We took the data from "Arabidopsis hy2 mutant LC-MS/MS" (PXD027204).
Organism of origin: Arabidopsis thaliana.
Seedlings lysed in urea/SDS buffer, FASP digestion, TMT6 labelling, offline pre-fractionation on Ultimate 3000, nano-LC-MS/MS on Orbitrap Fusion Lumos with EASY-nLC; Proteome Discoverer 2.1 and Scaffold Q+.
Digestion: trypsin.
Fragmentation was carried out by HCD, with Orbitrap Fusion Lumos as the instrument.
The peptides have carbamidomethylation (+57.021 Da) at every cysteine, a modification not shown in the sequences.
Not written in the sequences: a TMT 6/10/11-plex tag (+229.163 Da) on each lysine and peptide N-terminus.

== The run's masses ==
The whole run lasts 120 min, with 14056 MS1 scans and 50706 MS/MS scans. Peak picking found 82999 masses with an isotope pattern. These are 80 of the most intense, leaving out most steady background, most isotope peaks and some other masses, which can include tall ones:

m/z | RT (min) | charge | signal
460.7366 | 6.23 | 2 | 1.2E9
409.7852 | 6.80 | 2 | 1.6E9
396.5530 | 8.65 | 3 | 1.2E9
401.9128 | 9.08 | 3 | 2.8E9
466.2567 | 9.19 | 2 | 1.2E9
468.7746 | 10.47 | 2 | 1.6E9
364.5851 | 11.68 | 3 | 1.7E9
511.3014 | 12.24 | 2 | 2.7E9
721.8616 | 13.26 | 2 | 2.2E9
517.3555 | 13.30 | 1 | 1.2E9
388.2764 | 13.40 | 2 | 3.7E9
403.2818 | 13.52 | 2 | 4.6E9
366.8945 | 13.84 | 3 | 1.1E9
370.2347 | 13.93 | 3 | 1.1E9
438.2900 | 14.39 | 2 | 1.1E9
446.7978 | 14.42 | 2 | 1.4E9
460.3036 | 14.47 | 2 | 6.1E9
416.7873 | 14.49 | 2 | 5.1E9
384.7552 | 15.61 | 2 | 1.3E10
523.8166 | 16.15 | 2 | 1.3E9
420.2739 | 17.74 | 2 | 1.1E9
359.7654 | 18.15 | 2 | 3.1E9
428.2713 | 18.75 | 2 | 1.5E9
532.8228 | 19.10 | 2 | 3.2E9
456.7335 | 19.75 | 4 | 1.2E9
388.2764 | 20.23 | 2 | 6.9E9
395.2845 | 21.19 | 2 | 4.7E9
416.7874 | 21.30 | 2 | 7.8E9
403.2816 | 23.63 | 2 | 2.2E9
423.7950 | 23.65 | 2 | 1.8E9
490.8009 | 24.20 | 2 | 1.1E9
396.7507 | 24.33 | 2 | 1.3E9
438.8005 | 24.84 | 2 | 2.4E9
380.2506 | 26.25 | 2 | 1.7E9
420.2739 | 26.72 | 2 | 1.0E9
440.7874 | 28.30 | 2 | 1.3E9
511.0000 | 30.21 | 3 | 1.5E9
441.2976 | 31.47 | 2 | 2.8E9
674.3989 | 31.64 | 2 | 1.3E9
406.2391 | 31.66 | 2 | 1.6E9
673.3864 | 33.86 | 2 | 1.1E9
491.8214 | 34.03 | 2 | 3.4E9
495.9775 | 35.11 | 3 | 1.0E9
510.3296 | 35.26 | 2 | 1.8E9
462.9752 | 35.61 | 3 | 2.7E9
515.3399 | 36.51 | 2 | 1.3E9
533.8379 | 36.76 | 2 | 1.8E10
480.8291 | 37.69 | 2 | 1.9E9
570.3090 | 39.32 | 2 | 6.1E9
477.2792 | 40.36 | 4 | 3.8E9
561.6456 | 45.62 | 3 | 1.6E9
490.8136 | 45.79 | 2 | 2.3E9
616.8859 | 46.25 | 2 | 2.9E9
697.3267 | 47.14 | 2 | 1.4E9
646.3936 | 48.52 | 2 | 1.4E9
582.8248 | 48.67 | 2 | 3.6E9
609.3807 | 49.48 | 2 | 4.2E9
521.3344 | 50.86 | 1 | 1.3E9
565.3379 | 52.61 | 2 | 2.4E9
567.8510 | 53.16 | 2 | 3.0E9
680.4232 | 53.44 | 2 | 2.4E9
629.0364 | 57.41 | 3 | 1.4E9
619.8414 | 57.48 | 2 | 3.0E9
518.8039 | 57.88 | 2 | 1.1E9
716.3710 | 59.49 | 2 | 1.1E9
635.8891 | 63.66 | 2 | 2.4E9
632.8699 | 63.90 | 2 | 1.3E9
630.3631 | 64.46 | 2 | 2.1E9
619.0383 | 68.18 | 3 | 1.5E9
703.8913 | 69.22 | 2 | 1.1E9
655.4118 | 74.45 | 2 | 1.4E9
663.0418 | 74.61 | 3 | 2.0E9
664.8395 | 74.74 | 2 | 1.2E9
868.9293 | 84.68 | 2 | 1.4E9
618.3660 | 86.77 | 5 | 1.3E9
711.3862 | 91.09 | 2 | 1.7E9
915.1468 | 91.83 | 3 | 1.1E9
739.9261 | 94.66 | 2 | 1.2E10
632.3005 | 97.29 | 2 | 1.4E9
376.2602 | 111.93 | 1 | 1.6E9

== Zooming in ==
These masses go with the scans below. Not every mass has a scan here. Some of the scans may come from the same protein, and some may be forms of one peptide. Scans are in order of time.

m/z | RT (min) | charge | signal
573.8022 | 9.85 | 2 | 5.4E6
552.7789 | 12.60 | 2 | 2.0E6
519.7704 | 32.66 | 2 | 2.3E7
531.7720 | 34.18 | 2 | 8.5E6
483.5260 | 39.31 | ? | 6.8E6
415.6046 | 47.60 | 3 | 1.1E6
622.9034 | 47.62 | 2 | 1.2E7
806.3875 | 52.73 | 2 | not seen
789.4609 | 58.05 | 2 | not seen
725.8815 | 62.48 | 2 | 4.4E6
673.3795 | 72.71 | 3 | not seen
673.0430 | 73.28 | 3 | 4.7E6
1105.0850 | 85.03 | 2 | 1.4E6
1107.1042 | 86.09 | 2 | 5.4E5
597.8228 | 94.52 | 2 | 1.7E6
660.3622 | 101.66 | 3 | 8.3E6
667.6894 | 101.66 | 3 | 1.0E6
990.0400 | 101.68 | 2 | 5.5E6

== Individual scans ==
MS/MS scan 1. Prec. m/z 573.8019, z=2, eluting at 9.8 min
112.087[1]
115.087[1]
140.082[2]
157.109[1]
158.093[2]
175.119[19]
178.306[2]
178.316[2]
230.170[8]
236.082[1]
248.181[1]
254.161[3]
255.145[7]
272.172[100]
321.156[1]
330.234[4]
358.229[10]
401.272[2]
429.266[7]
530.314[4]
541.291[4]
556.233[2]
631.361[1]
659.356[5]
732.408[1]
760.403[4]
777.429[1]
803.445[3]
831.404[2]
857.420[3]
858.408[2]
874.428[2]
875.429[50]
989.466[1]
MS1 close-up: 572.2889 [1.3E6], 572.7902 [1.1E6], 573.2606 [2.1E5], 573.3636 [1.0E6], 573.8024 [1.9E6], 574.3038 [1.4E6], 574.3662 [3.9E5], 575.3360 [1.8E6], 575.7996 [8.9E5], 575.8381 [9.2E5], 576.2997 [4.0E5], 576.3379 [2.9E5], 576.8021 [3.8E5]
Marked peaks: 272.172 is y2, 875.429 is b6, 175.119 is y1, 358.229 is b1, 230.170 is cleaved tag, 255.145 is y2-NH3, 429.266 is b2, 659.356 is b4, 530.314 is b3, 330.234 is a1, 760.403 is b5, 254.161 is y2-H2O, 857.420 is b6-H2O, 158.093 is y1-NH3, 858.408 is b6-NH3, 401.272 is a2, 631.361 is a4, 112.087 is immonium R-NH3, 732.408 is a5, 157.109 is y1-H2O
Match: QATETDPR
Confidence in the match: 0.95
Protein: Imidazoleglycerol-phosphate dehydratase 1, chloroplastic (HISN5A, P34047)

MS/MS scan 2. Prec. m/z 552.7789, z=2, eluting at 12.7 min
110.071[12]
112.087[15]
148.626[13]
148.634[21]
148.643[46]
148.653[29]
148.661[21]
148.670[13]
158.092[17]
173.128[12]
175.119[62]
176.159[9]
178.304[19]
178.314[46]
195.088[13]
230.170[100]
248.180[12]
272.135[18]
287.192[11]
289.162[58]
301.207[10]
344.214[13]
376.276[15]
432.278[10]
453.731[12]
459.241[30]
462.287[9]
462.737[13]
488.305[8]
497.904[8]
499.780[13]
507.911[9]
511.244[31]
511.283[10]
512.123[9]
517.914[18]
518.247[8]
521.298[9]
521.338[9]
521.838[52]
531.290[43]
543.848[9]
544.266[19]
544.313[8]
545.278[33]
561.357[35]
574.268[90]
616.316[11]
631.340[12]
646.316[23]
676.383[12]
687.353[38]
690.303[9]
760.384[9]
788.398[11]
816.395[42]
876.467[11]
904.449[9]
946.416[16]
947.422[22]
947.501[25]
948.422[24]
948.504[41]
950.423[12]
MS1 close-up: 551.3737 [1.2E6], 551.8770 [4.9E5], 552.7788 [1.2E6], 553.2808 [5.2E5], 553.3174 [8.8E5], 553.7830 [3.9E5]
Marked peaks: 230.170 is cleaved tag, 574.268 is b3, 175.119 is y1, 289.162 is y2, 531.290 is y4, 816.395 is b5, 687.353 is b4, 459.241 is b2, 646.316 is y5, 544.266 is precursor-NH3++, 272.135 is y2-NH3, 158.092 is y1-NH3, 112.087 is immonium R-NH3, 344.214 is b1, 788.398 is a5
Match: NDDIENR
Confidence in the match: 0.99
Protein: BRAP2 RING ZnF UBP domain-containing protein 2 (BRIZ2, O80996)

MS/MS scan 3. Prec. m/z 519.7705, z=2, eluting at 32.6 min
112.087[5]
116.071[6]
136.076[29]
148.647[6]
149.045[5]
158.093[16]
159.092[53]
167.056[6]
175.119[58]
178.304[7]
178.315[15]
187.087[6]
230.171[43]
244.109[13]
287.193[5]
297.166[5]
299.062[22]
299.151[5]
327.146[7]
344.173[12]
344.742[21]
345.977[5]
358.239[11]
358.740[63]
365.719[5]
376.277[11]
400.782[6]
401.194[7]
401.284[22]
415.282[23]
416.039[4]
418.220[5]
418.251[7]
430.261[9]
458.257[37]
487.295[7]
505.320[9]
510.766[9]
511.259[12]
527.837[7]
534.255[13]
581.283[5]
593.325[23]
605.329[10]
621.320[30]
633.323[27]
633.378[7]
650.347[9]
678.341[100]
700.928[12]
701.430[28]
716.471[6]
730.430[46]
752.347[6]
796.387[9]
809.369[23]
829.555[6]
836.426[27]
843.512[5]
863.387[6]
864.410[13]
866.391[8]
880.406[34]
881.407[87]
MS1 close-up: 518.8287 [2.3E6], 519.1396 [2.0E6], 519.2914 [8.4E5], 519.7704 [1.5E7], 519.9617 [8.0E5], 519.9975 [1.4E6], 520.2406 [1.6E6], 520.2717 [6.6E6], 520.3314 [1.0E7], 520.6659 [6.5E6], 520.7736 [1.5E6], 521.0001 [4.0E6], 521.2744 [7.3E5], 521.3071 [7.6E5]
Marked peaks: 678.341 is b5, 175.119 is y1, 159.092 is immonium W, 230.171 is cleaved tag, 458.257 is b3, 621.320 is b4, 136.076 is immonium Y, 593.325 is a4, 158.093 is y1-NH3, 344.173 is y2-NH3, 511.259 is precursor-NH3++, 430.261 is a3, 510.766 is precursor-H2O++, 650.347 is a5, 401.194 is y3-NH3, 752.347 is y6, 112.087 is immonium R-NH3, 581.283 is y4, 418.220 is y3, 287.193 is b1
Match: GGNYGWR
Confidence in the match: 0.99
Protein: HIPL1 protein (HIPL1, Q9SSG3) (or a close relative)
Likely also present: KEIPQEK, 3+, precursor 520.33. Ions: 376.277 is y1, 505.320 is y2, 633.378 is y3, 716.471 is b2, 730.430 is y4, 829.555 is b3, 843.512 is y5

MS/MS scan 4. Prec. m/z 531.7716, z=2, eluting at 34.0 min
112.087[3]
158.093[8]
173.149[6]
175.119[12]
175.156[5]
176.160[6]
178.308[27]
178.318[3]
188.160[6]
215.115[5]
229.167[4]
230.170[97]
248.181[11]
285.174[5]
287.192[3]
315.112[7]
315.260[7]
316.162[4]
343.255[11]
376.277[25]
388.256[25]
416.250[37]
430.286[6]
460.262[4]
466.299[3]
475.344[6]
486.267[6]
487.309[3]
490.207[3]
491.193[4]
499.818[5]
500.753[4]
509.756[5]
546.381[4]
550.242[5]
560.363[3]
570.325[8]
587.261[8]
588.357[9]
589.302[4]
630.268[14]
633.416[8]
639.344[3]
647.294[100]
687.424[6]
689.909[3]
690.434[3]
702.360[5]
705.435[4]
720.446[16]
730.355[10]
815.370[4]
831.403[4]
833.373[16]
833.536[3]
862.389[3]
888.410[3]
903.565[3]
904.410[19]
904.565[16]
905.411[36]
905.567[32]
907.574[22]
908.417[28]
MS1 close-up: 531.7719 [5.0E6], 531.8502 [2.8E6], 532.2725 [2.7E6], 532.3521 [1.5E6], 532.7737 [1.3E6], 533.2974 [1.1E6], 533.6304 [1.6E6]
Marked peaks: 647.294 is y6, 230.170 is cleaved tag, 416.250 is b1, 388.256 is a1, 630.268 is y6-NH3, 175.119 is y1, 730.355 is b4, 158.093 is y1-NH3, 570.325 is b3, 315.112 is PGC internal, 702.360 is a4, 215.115 is y2-NH3, 550.242 is y5, 316.162 is y3-NH3, 831.403 is b5, 112.087 is immonium R-NH3
Match: WPGCTGR
Confidence in the match: 0.99
Protein: HIPL1 protein (HIPL1, Q9SSG3)

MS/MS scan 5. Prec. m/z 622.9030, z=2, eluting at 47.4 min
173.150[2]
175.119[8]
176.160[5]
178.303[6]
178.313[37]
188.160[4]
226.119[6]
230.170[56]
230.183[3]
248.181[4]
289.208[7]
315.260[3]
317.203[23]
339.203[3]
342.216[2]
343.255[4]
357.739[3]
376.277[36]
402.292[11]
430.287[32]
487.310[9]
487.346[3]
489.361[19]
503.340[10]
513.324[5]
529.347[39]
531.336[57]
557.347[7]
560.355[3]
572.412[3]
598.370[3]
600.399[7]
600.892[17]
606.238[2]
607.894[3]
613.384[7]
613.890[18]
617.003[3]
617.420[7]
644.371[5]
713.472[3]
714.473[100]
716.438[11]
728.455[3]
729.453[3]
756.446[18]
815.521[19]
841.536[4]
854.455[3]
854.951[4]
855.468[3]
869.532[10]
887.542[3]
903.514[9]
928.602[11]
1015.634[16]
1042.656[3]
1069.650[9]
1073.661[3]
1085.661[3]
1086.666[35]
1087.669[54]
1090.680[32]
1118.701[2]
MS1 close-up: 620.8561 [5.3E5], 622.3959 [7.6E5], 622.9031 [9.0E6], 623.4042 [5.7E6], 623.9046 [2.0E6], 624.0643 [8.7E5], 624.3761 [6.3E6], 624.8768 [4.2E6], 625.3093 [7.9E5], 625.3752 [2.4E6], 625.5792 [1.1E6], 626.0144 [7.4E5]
Marked peaks: 714.473 is y4, 531.336 is b3, 230.170 is cleaved tag, 376.277 is y1, 430.287 is b2, 317.203 is b1, 815.521 is y5, 489.361 is y2, 756.446 is b5, 402.292 is a2, 928.602 is y6, 869.532 is b6, 503.340 is a3, 617.420 is y3, 289.208 is a1, 226.119 is PQ internal, 513.324 is b3-H2O, 841.536 is a6, 357.739 is y4++, 728.455 is a5, 339.203 is PQI internal
Match: SLTPQIK
Confidence in the match: 0.95
Protein: ALBINO3-like protein 1, chloroplastic (ALB4, Q9FYL3)

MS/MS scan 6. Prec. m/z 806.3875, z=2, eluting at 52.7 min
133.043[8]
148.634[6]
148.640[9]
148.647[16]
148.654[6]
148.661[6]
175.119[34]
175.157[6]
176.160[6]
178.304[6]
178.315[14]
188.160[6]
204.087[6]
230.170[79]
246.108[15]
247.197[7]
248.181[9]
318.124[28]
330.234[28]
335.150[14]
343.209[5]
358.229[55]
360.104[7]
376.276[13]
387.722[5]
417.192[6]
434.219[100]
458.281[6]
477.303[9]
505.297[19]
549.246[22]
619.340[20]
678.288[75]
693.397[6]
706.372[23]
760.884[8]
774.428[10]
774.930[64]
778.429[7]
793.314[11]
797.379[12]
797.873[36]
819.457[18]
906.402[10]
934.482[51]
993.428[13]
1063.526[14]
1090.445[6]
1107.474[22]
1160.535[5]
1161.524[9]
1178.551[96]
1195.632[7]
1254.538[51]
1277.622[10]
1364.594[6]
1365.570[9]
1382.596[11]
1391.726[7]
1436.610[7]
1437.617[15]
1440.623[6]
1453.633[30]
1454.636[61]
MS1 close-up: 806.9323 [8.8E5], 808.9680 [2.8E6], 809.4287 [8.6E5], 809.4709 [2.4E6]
Marked peaks: 434.219 is y3, 1178.551 is b8, 230.170 is cleaved tag, 678.288 is y5, 358.229 is b1, 934.482 is b6, 1254.538 is y10, 797.873 is precursor-NH3++, 175.119 is y1, 330.234 is a1, 318.124 is y2-NH3, 706.372 is b4, 549.246 is y4, 1107.474 is y9, 619.340 is b3, 505.297 is b2, 819.457 is b5, 335.150 is y2, 1063.526 is b7, 993.428 is y8, 797.379 is precursor-H2O++, 793.314 is y6, 906.402 is y7, 1277.622 is b9, 1161.524 is b8-NH3, 477.303 is a2, 133.043 is immonium C(cam), 360.104 is DED internal, 417.192 is y3-NH3, 1090.445 is y9-NH3, 1160.535 is b8-H2O
Match: QFNSLDEDVCR
Confidence in the match: 0.99
Protein: BRAP2 RING ZnF UBP domain-containing protein 2 (BRIZ2, O80996)

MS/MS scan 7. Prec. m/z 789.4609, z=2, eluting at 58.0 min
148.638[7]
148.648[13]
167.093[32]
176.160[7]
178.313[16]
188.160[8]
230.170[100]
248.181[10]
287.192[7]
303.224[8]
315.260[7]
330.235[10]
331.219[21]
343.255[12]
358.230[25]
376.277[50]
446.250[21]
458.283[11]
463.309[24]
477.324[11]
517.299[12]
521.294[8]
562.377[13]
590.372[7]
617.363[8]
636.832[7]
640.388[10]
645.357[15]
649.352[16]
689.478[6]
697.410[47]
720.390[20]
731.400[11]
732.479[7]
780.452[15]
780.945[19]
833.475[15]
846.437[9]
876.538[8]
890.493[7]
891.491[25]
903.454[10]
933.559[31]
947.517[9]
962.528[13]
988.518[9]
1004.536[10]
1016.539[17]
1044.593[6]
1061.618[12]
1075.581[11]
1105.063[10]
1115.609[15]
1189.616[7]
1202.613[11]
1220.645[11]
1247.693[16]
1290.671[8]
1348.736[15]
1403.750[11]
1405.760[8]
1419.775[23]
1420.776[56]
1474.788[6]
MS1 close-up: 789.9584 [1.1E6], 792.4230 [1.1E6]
Marked peaks: 230.170 is cleaved tag, 376.277 is y1, 933.559 is y8, 358.230 is y5-NH3++, 463.309 is y2, 331.219 is b1, 780.945 is precursor-NH3++, 1016.539 is b8, 1247.693 is y10, 645.357 is b3, 780.452 is precursor-H2O++, 1115.609 is b9, 562.377 is y3, 1061.618 is y9, 517.299 is b2, 903.454 is b7, 846.437 is b6, 617.363 is a3, 303.224 is a1, 876.538 is y7, 732.479 is y5, 1044.593 is y9-NH3
Match: TWQGGSGLVSK
Confidence in the match: 0.99
Protein: Probable polygalacturonase At1g80170 (At1g80170, Q94AJ5)

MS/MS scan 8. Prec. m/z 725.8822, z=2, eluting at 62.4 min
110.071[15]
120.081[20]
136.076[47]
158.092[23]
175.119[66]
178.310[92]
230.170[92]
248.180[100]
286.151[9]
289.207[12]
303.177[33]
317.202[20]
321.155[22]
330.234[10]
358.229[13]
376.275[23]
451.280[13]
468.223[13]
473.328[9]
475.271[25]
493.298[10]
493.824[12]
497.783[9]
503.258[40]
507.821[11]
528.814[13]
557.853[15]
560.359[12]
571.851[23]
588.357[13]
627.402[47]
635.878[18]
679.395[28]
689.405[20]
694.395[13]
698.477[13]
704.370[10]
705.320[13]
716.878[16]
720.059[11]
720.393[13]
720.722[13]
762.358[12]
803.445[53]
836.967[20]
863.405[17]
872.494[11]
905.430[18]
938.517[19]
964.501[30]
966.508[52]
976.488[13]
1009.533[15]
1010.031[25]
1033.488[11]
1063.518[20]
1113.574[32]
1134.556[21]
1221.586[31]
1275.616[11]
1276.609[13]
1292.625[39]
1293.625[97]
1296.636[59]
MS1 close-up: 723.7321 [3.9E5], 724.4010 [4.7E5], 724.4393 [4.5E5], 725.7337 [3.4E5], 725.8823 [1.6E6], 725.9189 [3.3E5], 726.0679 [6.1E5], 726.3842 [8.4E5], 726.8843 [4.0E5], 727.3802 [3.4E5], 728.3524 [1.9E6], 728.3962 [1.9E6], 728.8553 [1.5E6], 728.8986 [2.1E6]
Marked peaks: 230.170 is cleaved tag, 175.119 is y1, 803.445 is b7, 966.508 is b8, 136.076 is immonium Y, 1113.574 is b9, 475.271 is b3, 158.092 is y1-NH3, 321.155 is y2-NH3, 1134.556 is y10, 1063.518 is y9, 689.405 is b5, 317.202 is b1, 120.081 is immonium F, 938.517 is a8, 863.405 is y7, 716.878 is precursor-H2O++, 588.357 is b4, 468.223 is y3-NH3, 976.488 is y8, 560.359 is a4, 289.207 is a1, 762.358 is y6
Match: SASITGGYFYR
Confidence in the match: 0.99
Protein: HIPL1 protein (HIPL1, Q9SSG3)

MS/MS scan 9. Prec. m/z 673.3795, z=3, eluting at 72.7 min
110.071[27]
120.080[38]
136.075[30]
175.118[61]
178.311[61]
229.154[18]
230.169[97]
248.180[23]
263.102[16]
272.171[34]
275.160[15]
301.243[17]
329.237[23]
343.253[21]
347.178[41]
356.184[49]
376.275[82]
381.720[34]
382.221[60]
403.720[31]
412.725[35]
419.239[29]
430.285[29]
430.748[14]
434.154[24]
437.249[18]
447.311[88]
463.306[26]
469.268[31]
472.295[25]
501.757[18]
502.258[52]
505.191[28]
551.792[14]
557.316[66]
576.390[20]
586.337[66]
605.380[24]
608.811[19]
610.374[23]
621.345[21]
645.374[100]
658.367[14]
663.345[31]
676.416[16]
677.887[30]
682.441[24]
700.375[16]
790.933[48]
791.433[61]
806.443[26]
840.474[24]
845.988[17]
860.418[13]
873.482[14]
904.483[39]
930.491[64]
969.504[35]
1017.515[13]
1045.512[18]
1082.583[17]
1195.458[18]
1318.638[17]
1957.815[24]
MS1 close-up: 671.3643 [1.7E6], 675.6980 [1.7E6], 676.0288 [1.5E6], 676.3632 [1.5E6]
Marked peaks: 230.169 is cleaved tag, 557.316 is b8++, 791.433 is b12++ iso1, 175.118 is y1, 790.933 is b12++, 904.483 is y7, 663.345 is y5, 677.887 is b10++, 136.075 is immonium Y, 419.239 is y3-H2O, 840.474 is b13++, 682.441 is b4-NH3, 329.237 is b1, 621.345 is b9++, 437.249 is y3, 1318.638 is y11, 301.243 is a1
Match: VLTRPMADQLPEVYR selected as M+1
Confidence in the match: 0.99
Protein: Prohibitin-6, mitochondrial (PHB6, Q9SIL6)

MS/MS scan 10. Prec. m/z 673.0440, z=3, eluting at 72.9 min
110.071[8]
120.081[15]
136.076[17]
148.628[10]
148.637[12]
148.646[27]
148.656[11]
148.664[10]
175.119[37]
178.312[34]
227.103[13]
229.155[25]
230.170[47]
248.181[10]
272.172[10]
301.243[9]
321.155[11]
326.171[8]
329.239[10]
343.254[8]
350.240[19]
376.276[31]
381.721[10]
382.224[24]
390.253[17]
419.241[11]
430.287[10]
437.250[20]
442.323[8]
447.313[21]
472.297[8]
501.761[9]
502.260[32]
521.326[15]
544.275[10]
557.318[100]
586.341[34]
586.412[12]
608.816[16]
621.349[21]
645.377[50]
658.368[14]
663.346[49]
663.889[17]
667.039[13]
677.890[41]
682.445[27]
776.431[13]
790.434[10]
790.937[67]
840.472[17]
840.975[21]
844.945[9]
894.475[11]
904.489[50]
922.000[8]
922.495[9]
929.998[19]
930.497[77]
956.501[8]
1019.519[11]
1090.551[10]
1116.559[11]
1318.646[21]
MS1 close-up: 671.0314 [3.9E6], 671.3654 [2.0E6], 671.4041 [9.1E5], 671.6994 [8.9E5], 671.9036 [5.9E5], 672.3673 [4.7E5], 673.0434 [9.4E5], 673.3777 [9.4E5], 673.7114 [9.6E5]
Marked peaks: 557.318 is b8++, 790.937 is b12++, 904.489 is y7, 663.346 is y5, 230.170 is cleaved tag, 677.890 is b10++, 175.119 is y1, 682.445 is b4-NH3, 621.349 is b9++, 1318.646 is y11, 840.975 is b13++ iso1, 437.250 is y3, 350.240 is b4++, 840.472 is b13++, 136.076 is immonium Y, 390.253 is b5-NH3++, 227.103 is PE internal, 776.431 is y6, 667.039 is precursor-H2O+++, 1019.519 is y8, 419.241 is y3-H2O, 321.155 is y2-NH3, 1090.551 is y9, 329.239 is b1, 922.495 is b14++ iso1, 301.243 is a1, 844.945 is y14++, 326.171 is PEV internal, 442.323 is b2, 922.000 is b14++
Match: VLTRPMADQLPEVYR
Confidence in the match: 0.99
Protein: Prohibitin-6, mitochondrial (PHB6, Q9SIL6)

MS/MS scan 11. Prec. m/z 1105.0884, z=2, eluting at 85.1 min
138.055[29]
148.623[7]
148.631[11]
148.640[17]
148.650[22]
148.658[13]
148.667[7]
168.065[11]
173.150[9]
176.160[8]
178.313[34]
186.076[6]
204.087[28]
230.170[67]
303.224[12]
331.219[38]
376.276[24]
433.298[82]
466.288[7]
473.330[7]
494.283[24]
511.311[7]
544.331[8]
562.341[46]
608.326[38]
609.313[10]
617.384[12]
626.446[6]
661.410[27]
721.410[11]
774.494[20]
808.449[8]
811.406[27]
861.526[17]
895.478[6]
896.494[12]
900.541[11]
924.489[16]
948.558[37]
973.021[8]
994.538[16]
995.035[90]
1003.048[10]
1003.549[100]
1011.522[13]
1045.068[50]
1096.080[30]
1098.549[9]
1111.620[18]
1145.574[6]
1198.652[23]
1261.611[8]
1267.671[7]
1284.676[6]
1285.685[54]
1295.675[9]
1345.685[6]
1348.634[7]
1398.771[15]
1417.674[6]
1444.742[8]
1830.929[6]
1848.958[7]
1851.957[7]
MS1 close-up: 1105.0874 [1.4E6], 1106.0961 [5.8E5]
Marked peaks: no assignments
Match: unassigned

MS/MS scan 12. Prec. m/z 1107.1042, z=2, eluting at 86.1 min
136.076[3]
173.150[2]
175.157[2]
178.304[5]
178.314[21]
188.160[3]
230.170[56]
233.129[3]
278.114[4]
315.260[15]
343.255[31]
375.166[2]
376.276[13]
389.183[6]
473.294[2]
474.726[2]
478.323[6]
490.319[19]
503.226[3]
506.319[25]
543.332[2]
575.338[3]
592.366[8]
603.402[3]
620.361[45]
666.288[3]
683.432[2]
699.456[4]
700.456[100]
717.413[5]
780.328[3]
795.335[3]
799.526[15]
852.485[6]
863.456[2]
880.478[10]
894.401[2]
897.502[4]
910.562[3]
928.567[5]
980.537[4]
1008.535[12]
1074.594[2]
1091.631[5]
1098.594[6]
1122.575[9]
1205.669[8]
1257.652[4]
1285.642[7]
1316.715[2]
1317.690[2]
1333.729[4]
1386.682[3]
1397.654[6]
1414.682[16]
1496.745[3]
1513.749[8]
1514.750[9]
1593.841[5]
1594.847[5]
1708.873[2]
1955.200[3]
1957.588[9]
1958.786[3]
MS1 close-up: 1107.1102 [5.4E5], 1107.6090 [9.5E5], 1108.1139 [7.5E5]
Marked peaks: 700.456 is y4, 230.170 is cleaved tag, 620.361 is b3, 343.255 is b1, 506.319 is b2, 490.319 is y2, 1414.682 is b9, 315.260 is a1, 799.526 is y5, 376.276 is y1, 1008.535 is b6, 880.478 is b5, 1122.575 is b7, 1514.750 is b10 iso1, 592.366 is a3, 1513.749 is b10, 1205.669 is y8, 1285.642 is b8, 478.323 is a2, 852.485 is a5, 1098.594 is precursor-NH3++, 389.183 is PYQ internal, 1397.654 is b9-NH3, 1594.847 is y11 iso1, 717.413 is b4, 1593.841 is y11, 928.567 is y6, 1091.631 is y7, 1333.729 is y9, 278.114 is YN internal, 1257.652 is a8, 980.537 is a6, 503.226 is NPYQ internal, 136.076 is immonium Y, 1386.682 is a9, 603.402 is y3, 795.335 is PYQNYE internal, 666.288 is PYQNY internal, 910.562 is y6-H2O, 375.166 is YNP internal, 683.432 is y4-NH3, 1316.715 is y9-NH3, 1074.594 is y7-NH3, 863.456 is b5-NH3, 473.294 is y2-NH3
Match: LYNPYQNYEVPINK
Confidence in the match: 0.99
Protein: Mitochondrial import inner membrane translocase subunit TIM23-2 (TIM23-2, Q38820)

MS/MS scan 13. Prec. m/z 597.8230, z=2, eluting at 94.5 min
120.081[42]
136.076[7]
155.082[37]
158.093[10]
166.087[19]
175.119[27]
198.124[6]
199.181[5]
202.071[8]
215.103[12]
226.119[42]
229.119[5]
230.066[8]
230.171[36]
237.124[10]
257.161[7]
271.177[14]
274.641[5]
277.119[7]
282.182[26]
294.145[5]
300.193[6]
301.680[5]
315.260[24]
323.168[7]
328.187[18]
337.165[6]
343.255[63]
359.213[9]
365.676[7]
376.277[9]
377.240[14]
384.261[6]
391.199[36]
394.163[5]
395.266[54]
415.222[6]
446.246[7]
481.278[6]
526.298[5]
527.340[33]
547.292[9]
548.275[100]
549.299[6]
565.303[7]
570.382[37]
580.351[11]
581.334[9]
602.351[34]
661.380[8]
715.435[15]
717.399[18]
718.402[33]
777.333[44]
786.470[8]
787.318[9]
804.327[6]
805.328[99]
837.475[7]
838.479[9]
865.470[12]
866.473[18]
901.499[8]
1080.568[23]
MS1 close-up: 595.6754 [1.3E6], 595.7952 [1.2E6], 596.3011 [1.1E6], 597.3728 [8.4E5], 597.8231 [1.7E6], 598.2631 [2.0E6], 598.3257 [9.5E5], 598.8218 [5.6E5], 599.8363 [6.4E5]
Marked peaks: 120.081 is immonium F, 230.171 is cleaved tag, 602.351 is b3, 166.087 is y1, 715.435 is b4, 377.240 is b1, 901.499 is b6, 786.470 is b5, 277.119 is y2-NH3, 294.145 is y2
Match: FPQLADQF
Confidence in the match: 0.90
Protein: Nuclear transport factor 2 domain-containing protein (At1g71480, A0A654EN51)

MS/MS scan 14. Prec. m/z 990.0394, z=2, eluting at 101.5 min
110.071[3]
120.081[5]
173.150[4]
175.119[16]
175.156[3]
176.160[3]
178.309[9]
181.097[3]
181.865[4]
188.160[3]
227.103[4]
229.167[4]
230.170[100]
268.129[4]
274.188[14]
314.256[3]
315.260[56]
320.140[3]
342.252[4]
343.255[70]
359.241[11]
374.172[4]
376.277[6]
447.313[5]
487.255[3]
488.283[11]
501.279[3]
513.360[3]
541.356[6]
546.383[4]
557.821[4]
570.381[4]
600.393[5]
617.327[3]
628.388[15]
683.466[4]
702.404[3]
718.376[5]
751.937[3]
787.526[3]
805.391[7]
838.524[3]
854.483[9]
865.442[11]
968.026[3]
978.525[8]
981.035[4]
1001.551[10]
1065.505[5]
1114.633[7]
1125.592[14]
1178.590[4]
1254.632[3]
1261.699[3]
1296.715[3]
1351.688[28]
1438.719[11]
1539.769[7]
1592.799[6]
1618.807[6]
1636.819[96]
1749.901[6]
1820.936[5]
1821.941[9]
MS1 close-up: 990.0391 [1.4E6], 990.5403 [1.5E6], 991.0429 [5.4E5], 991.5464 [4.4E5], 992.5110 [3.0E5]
Marked peaks: 230.170 is cleaved tag, 1636.819 is y14, 343.255 is b1, 315.260 is a1, 1351.688 is y11, 175.119 is y1, 628.388 is b4, 1125.592 is y9, 865.442 is y7, 488.283 is y4, 1438.719 is y12, 359.241 is y3, 1001.551 is b7, 854.483 is b6, 978.525 is y8, 1114.633 is b8, 1539.769 is y13, 541.356 is b3, 1618.807 is y14-H2O, 600.393 is a4, 718.376 is y6, 120.081 is immonium F, 374.172 is PEF internal, 981.035 is precursor-H2O++, 227.103 is PE internal, 617.327 is y5, 1254.632 is y10, 487.255 is PEFL internal, 513.360 is a3, 1261.699 is b9
Match: LPTSPEFLFTEEALR
Confidence in the match: 0.99
Protein: Mitochondrial import inner membrane translocase subunit TIM23-2 (TIM23-2, Q38820)
Likely also present: TGSSENPYLSGEIESAVETGALVAK, 3+, precursor 989.86. Ions: 376.277 is y1, 447.313 is y2, 546.383 is y3, 787.526 is y6, 805.391 is b6, 1065.505 is b8, 1178.590 is b9

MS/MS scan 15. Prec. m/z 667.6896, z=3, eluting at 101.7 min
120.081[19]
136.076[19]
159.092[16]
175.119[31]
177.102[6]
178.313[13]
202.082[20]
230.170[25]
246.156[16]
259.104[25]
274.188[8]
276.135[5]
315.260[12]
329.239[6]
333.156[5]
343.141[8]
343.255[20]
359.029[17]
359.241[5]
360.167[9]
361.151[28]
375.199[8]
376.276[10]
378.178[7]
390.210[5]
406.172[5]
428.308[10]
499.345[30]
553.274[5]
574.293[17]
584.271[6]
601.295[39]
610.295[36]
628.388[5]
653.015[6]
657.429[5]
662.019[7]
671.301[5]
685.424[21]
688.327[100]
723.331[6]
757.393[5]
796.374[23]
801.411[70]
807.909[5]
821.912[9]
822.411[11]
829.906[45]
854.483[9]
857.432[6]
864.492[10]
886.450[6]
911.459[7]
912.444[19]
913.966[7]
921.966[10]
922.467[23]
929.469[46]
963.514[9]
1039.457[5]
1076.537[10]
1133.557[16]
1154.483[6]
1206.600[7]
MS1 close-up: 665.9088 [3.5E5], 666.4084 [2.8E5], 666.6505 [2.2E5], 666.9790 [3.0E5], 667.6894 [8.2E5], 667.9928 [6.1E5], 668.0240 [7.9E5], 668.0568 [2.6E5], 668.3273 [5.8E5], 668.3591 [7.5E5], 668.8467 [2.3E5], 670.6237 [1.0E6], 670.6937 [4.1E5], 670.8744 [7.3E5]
Marked peaks: no assignments
Match: unknown

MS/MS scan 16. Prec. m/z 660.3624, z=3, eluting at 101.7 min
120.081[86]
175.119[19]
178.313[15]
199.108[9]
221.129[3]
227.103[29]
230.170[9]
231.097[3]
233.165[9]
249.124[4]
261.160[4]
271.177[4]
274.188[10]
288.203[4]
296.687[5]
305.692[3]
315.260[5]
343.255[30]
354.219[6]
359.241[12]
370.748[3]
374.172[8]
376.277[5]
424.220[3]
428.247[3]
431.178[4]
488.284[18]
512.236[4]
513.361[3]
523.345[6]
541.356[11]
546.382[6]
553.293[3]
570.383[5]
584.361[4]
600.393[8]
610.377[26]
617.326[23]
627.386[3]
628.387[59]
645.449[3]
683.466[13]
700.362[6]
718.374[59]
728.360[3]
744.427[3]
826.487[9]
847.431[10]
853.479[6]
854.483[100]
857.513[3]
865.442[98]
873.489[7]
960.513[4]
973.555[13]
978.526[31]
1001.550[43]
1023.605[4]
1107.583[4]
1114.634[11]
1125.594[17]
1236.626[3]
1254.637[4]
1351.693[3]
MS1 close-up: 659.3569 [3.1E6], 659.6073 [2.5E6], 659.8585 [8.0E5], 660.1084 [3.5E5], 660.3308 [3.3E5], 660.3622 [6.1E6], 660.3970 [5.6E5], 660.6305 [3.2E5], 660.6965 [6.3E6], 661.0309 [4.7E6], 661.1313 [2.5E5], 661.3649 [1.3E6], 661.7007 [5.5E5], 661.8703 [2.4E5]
The same neutral mass as scan 14, in a different charge state and at about the same time. Recurring here: that scan's y4, y5, y6, y7, y8, y9, y10 and y11.
Marked peaks: 854.483 is b6, 865.442 is y7, 120.081 is immonium F, 628.387 is b4, 718.374 is y6, 1001.550 is b7, 978.526 is y8, 343.255 is b1, 227.103 is PE internal, 610.377 is b4-H2O, 617.326 is y5, 175.119 is y1, 488.284 is y4, 1125.594 is y9, 973.555 is a7, 359.241 is y3, 1114.634 is b8, 541.356 is b3, 847.431 is y7-H2O, 199.108 is PT internal, 826.487 is a6, 233.165 is FL-CO internal, 230.170 is cleaved tag, 374.172 is PEF internal, 600.393 is a4, 700.362 is y6-H2O, 523.345 is b3-H2O, 315.260 is a1, 960.513 is y8-H2O, 288.203 is y2, 261.160 is FL internal, 512.236 is PTSPE internal, 431.178 is TEEA internal, 249.124 is FT internal, 1107.583 is y9-H2O, 271.177 is y2-NH3, 1254.637 is y10, 513.361 is a3, 231.097 is TE internal, 221.129 is FT-CO internal, 1236.626 is y10-H2O, 1351.693 is y11, 424.220 is y7-H2O++
Match: LPTSPEFLFTEEALR
Confidence in the match: 0.99
Protein: Mitochondrial import inner membrane translocase subunit TIM23-2 (TIM23-2, Q38820)

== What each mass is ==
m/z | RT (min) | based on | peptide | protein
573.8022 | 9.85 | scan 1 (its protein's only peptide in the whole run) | QATETDPR | HISN5A (rests on one peptide)
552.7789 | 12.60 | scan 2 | NDDIENR | BRIZ2
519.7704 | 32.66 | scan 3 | GGNYGWR | HIPL1 (or a close relative)
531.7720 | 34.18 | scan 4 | WPGCTGR | HIPL1
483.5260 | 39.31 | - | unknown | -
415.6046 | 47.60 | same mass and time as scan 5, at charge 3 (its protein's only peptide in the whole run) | SLTPQIK | ALB4 (rests on one peptide)
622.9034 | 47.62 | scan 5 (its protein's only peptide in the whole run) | SLTPQIK | ALB4 (rests on one peptide)
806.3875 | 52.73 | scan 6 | QFNSLDEDVCR | BRIZ2
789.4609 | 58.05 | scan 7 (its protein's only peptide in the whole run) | TWQGGSGLVSK | At1g80170 (rests on one peptide)
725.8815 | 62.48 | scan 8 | SASITGGYFYR | HIPL1
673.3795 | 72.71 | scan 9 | VLTRPMADQLPEVYR selected as M+1 | PHB6
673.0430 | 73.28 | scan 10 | VLTRPMADQLPEVYR | PHB6
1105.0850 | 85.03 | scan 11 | unknown | -
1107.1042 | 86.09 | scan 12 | LYNPYQNYEVPINK | TIM23-2
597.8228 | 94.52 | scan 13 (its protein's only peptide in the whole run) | FPQLADQF | Nuclear transport factor 2 domain-containing protein (A0A654EN51) (rests on one peptide)
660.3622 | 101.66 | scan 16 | LPTSPEFLFTEEALR | TIM23-2
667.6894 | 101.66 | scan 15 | unknown | -
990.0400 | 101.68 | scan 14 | LPTSPEFLFTEEALR | TIM23-2

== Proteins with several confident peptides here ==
- Scans 2 and 6: 2 peptides of BRAP2 RING ZnF UBP domain-containing protein 2 (BRIZ2, O80996). These scans cover residues 95-101 and 125-135 of its 479 residues.
- Scans 3, 4 and 8: 3 peptides of HIPL1 protein (HIPL1, Q9SSG3). These scans cover residues 296-302, 488-494 and 537-547 of its 695 residues. 1 of the peptides could also come from a close relative.
- Scans 12, 14 and 16: 2 peptides of Mitochondrial import inner membrane translocase subunit TIM23-2 (TIM23-2, Q38820). These scans cover residues 17-30 and 37-51 of its 188 residues.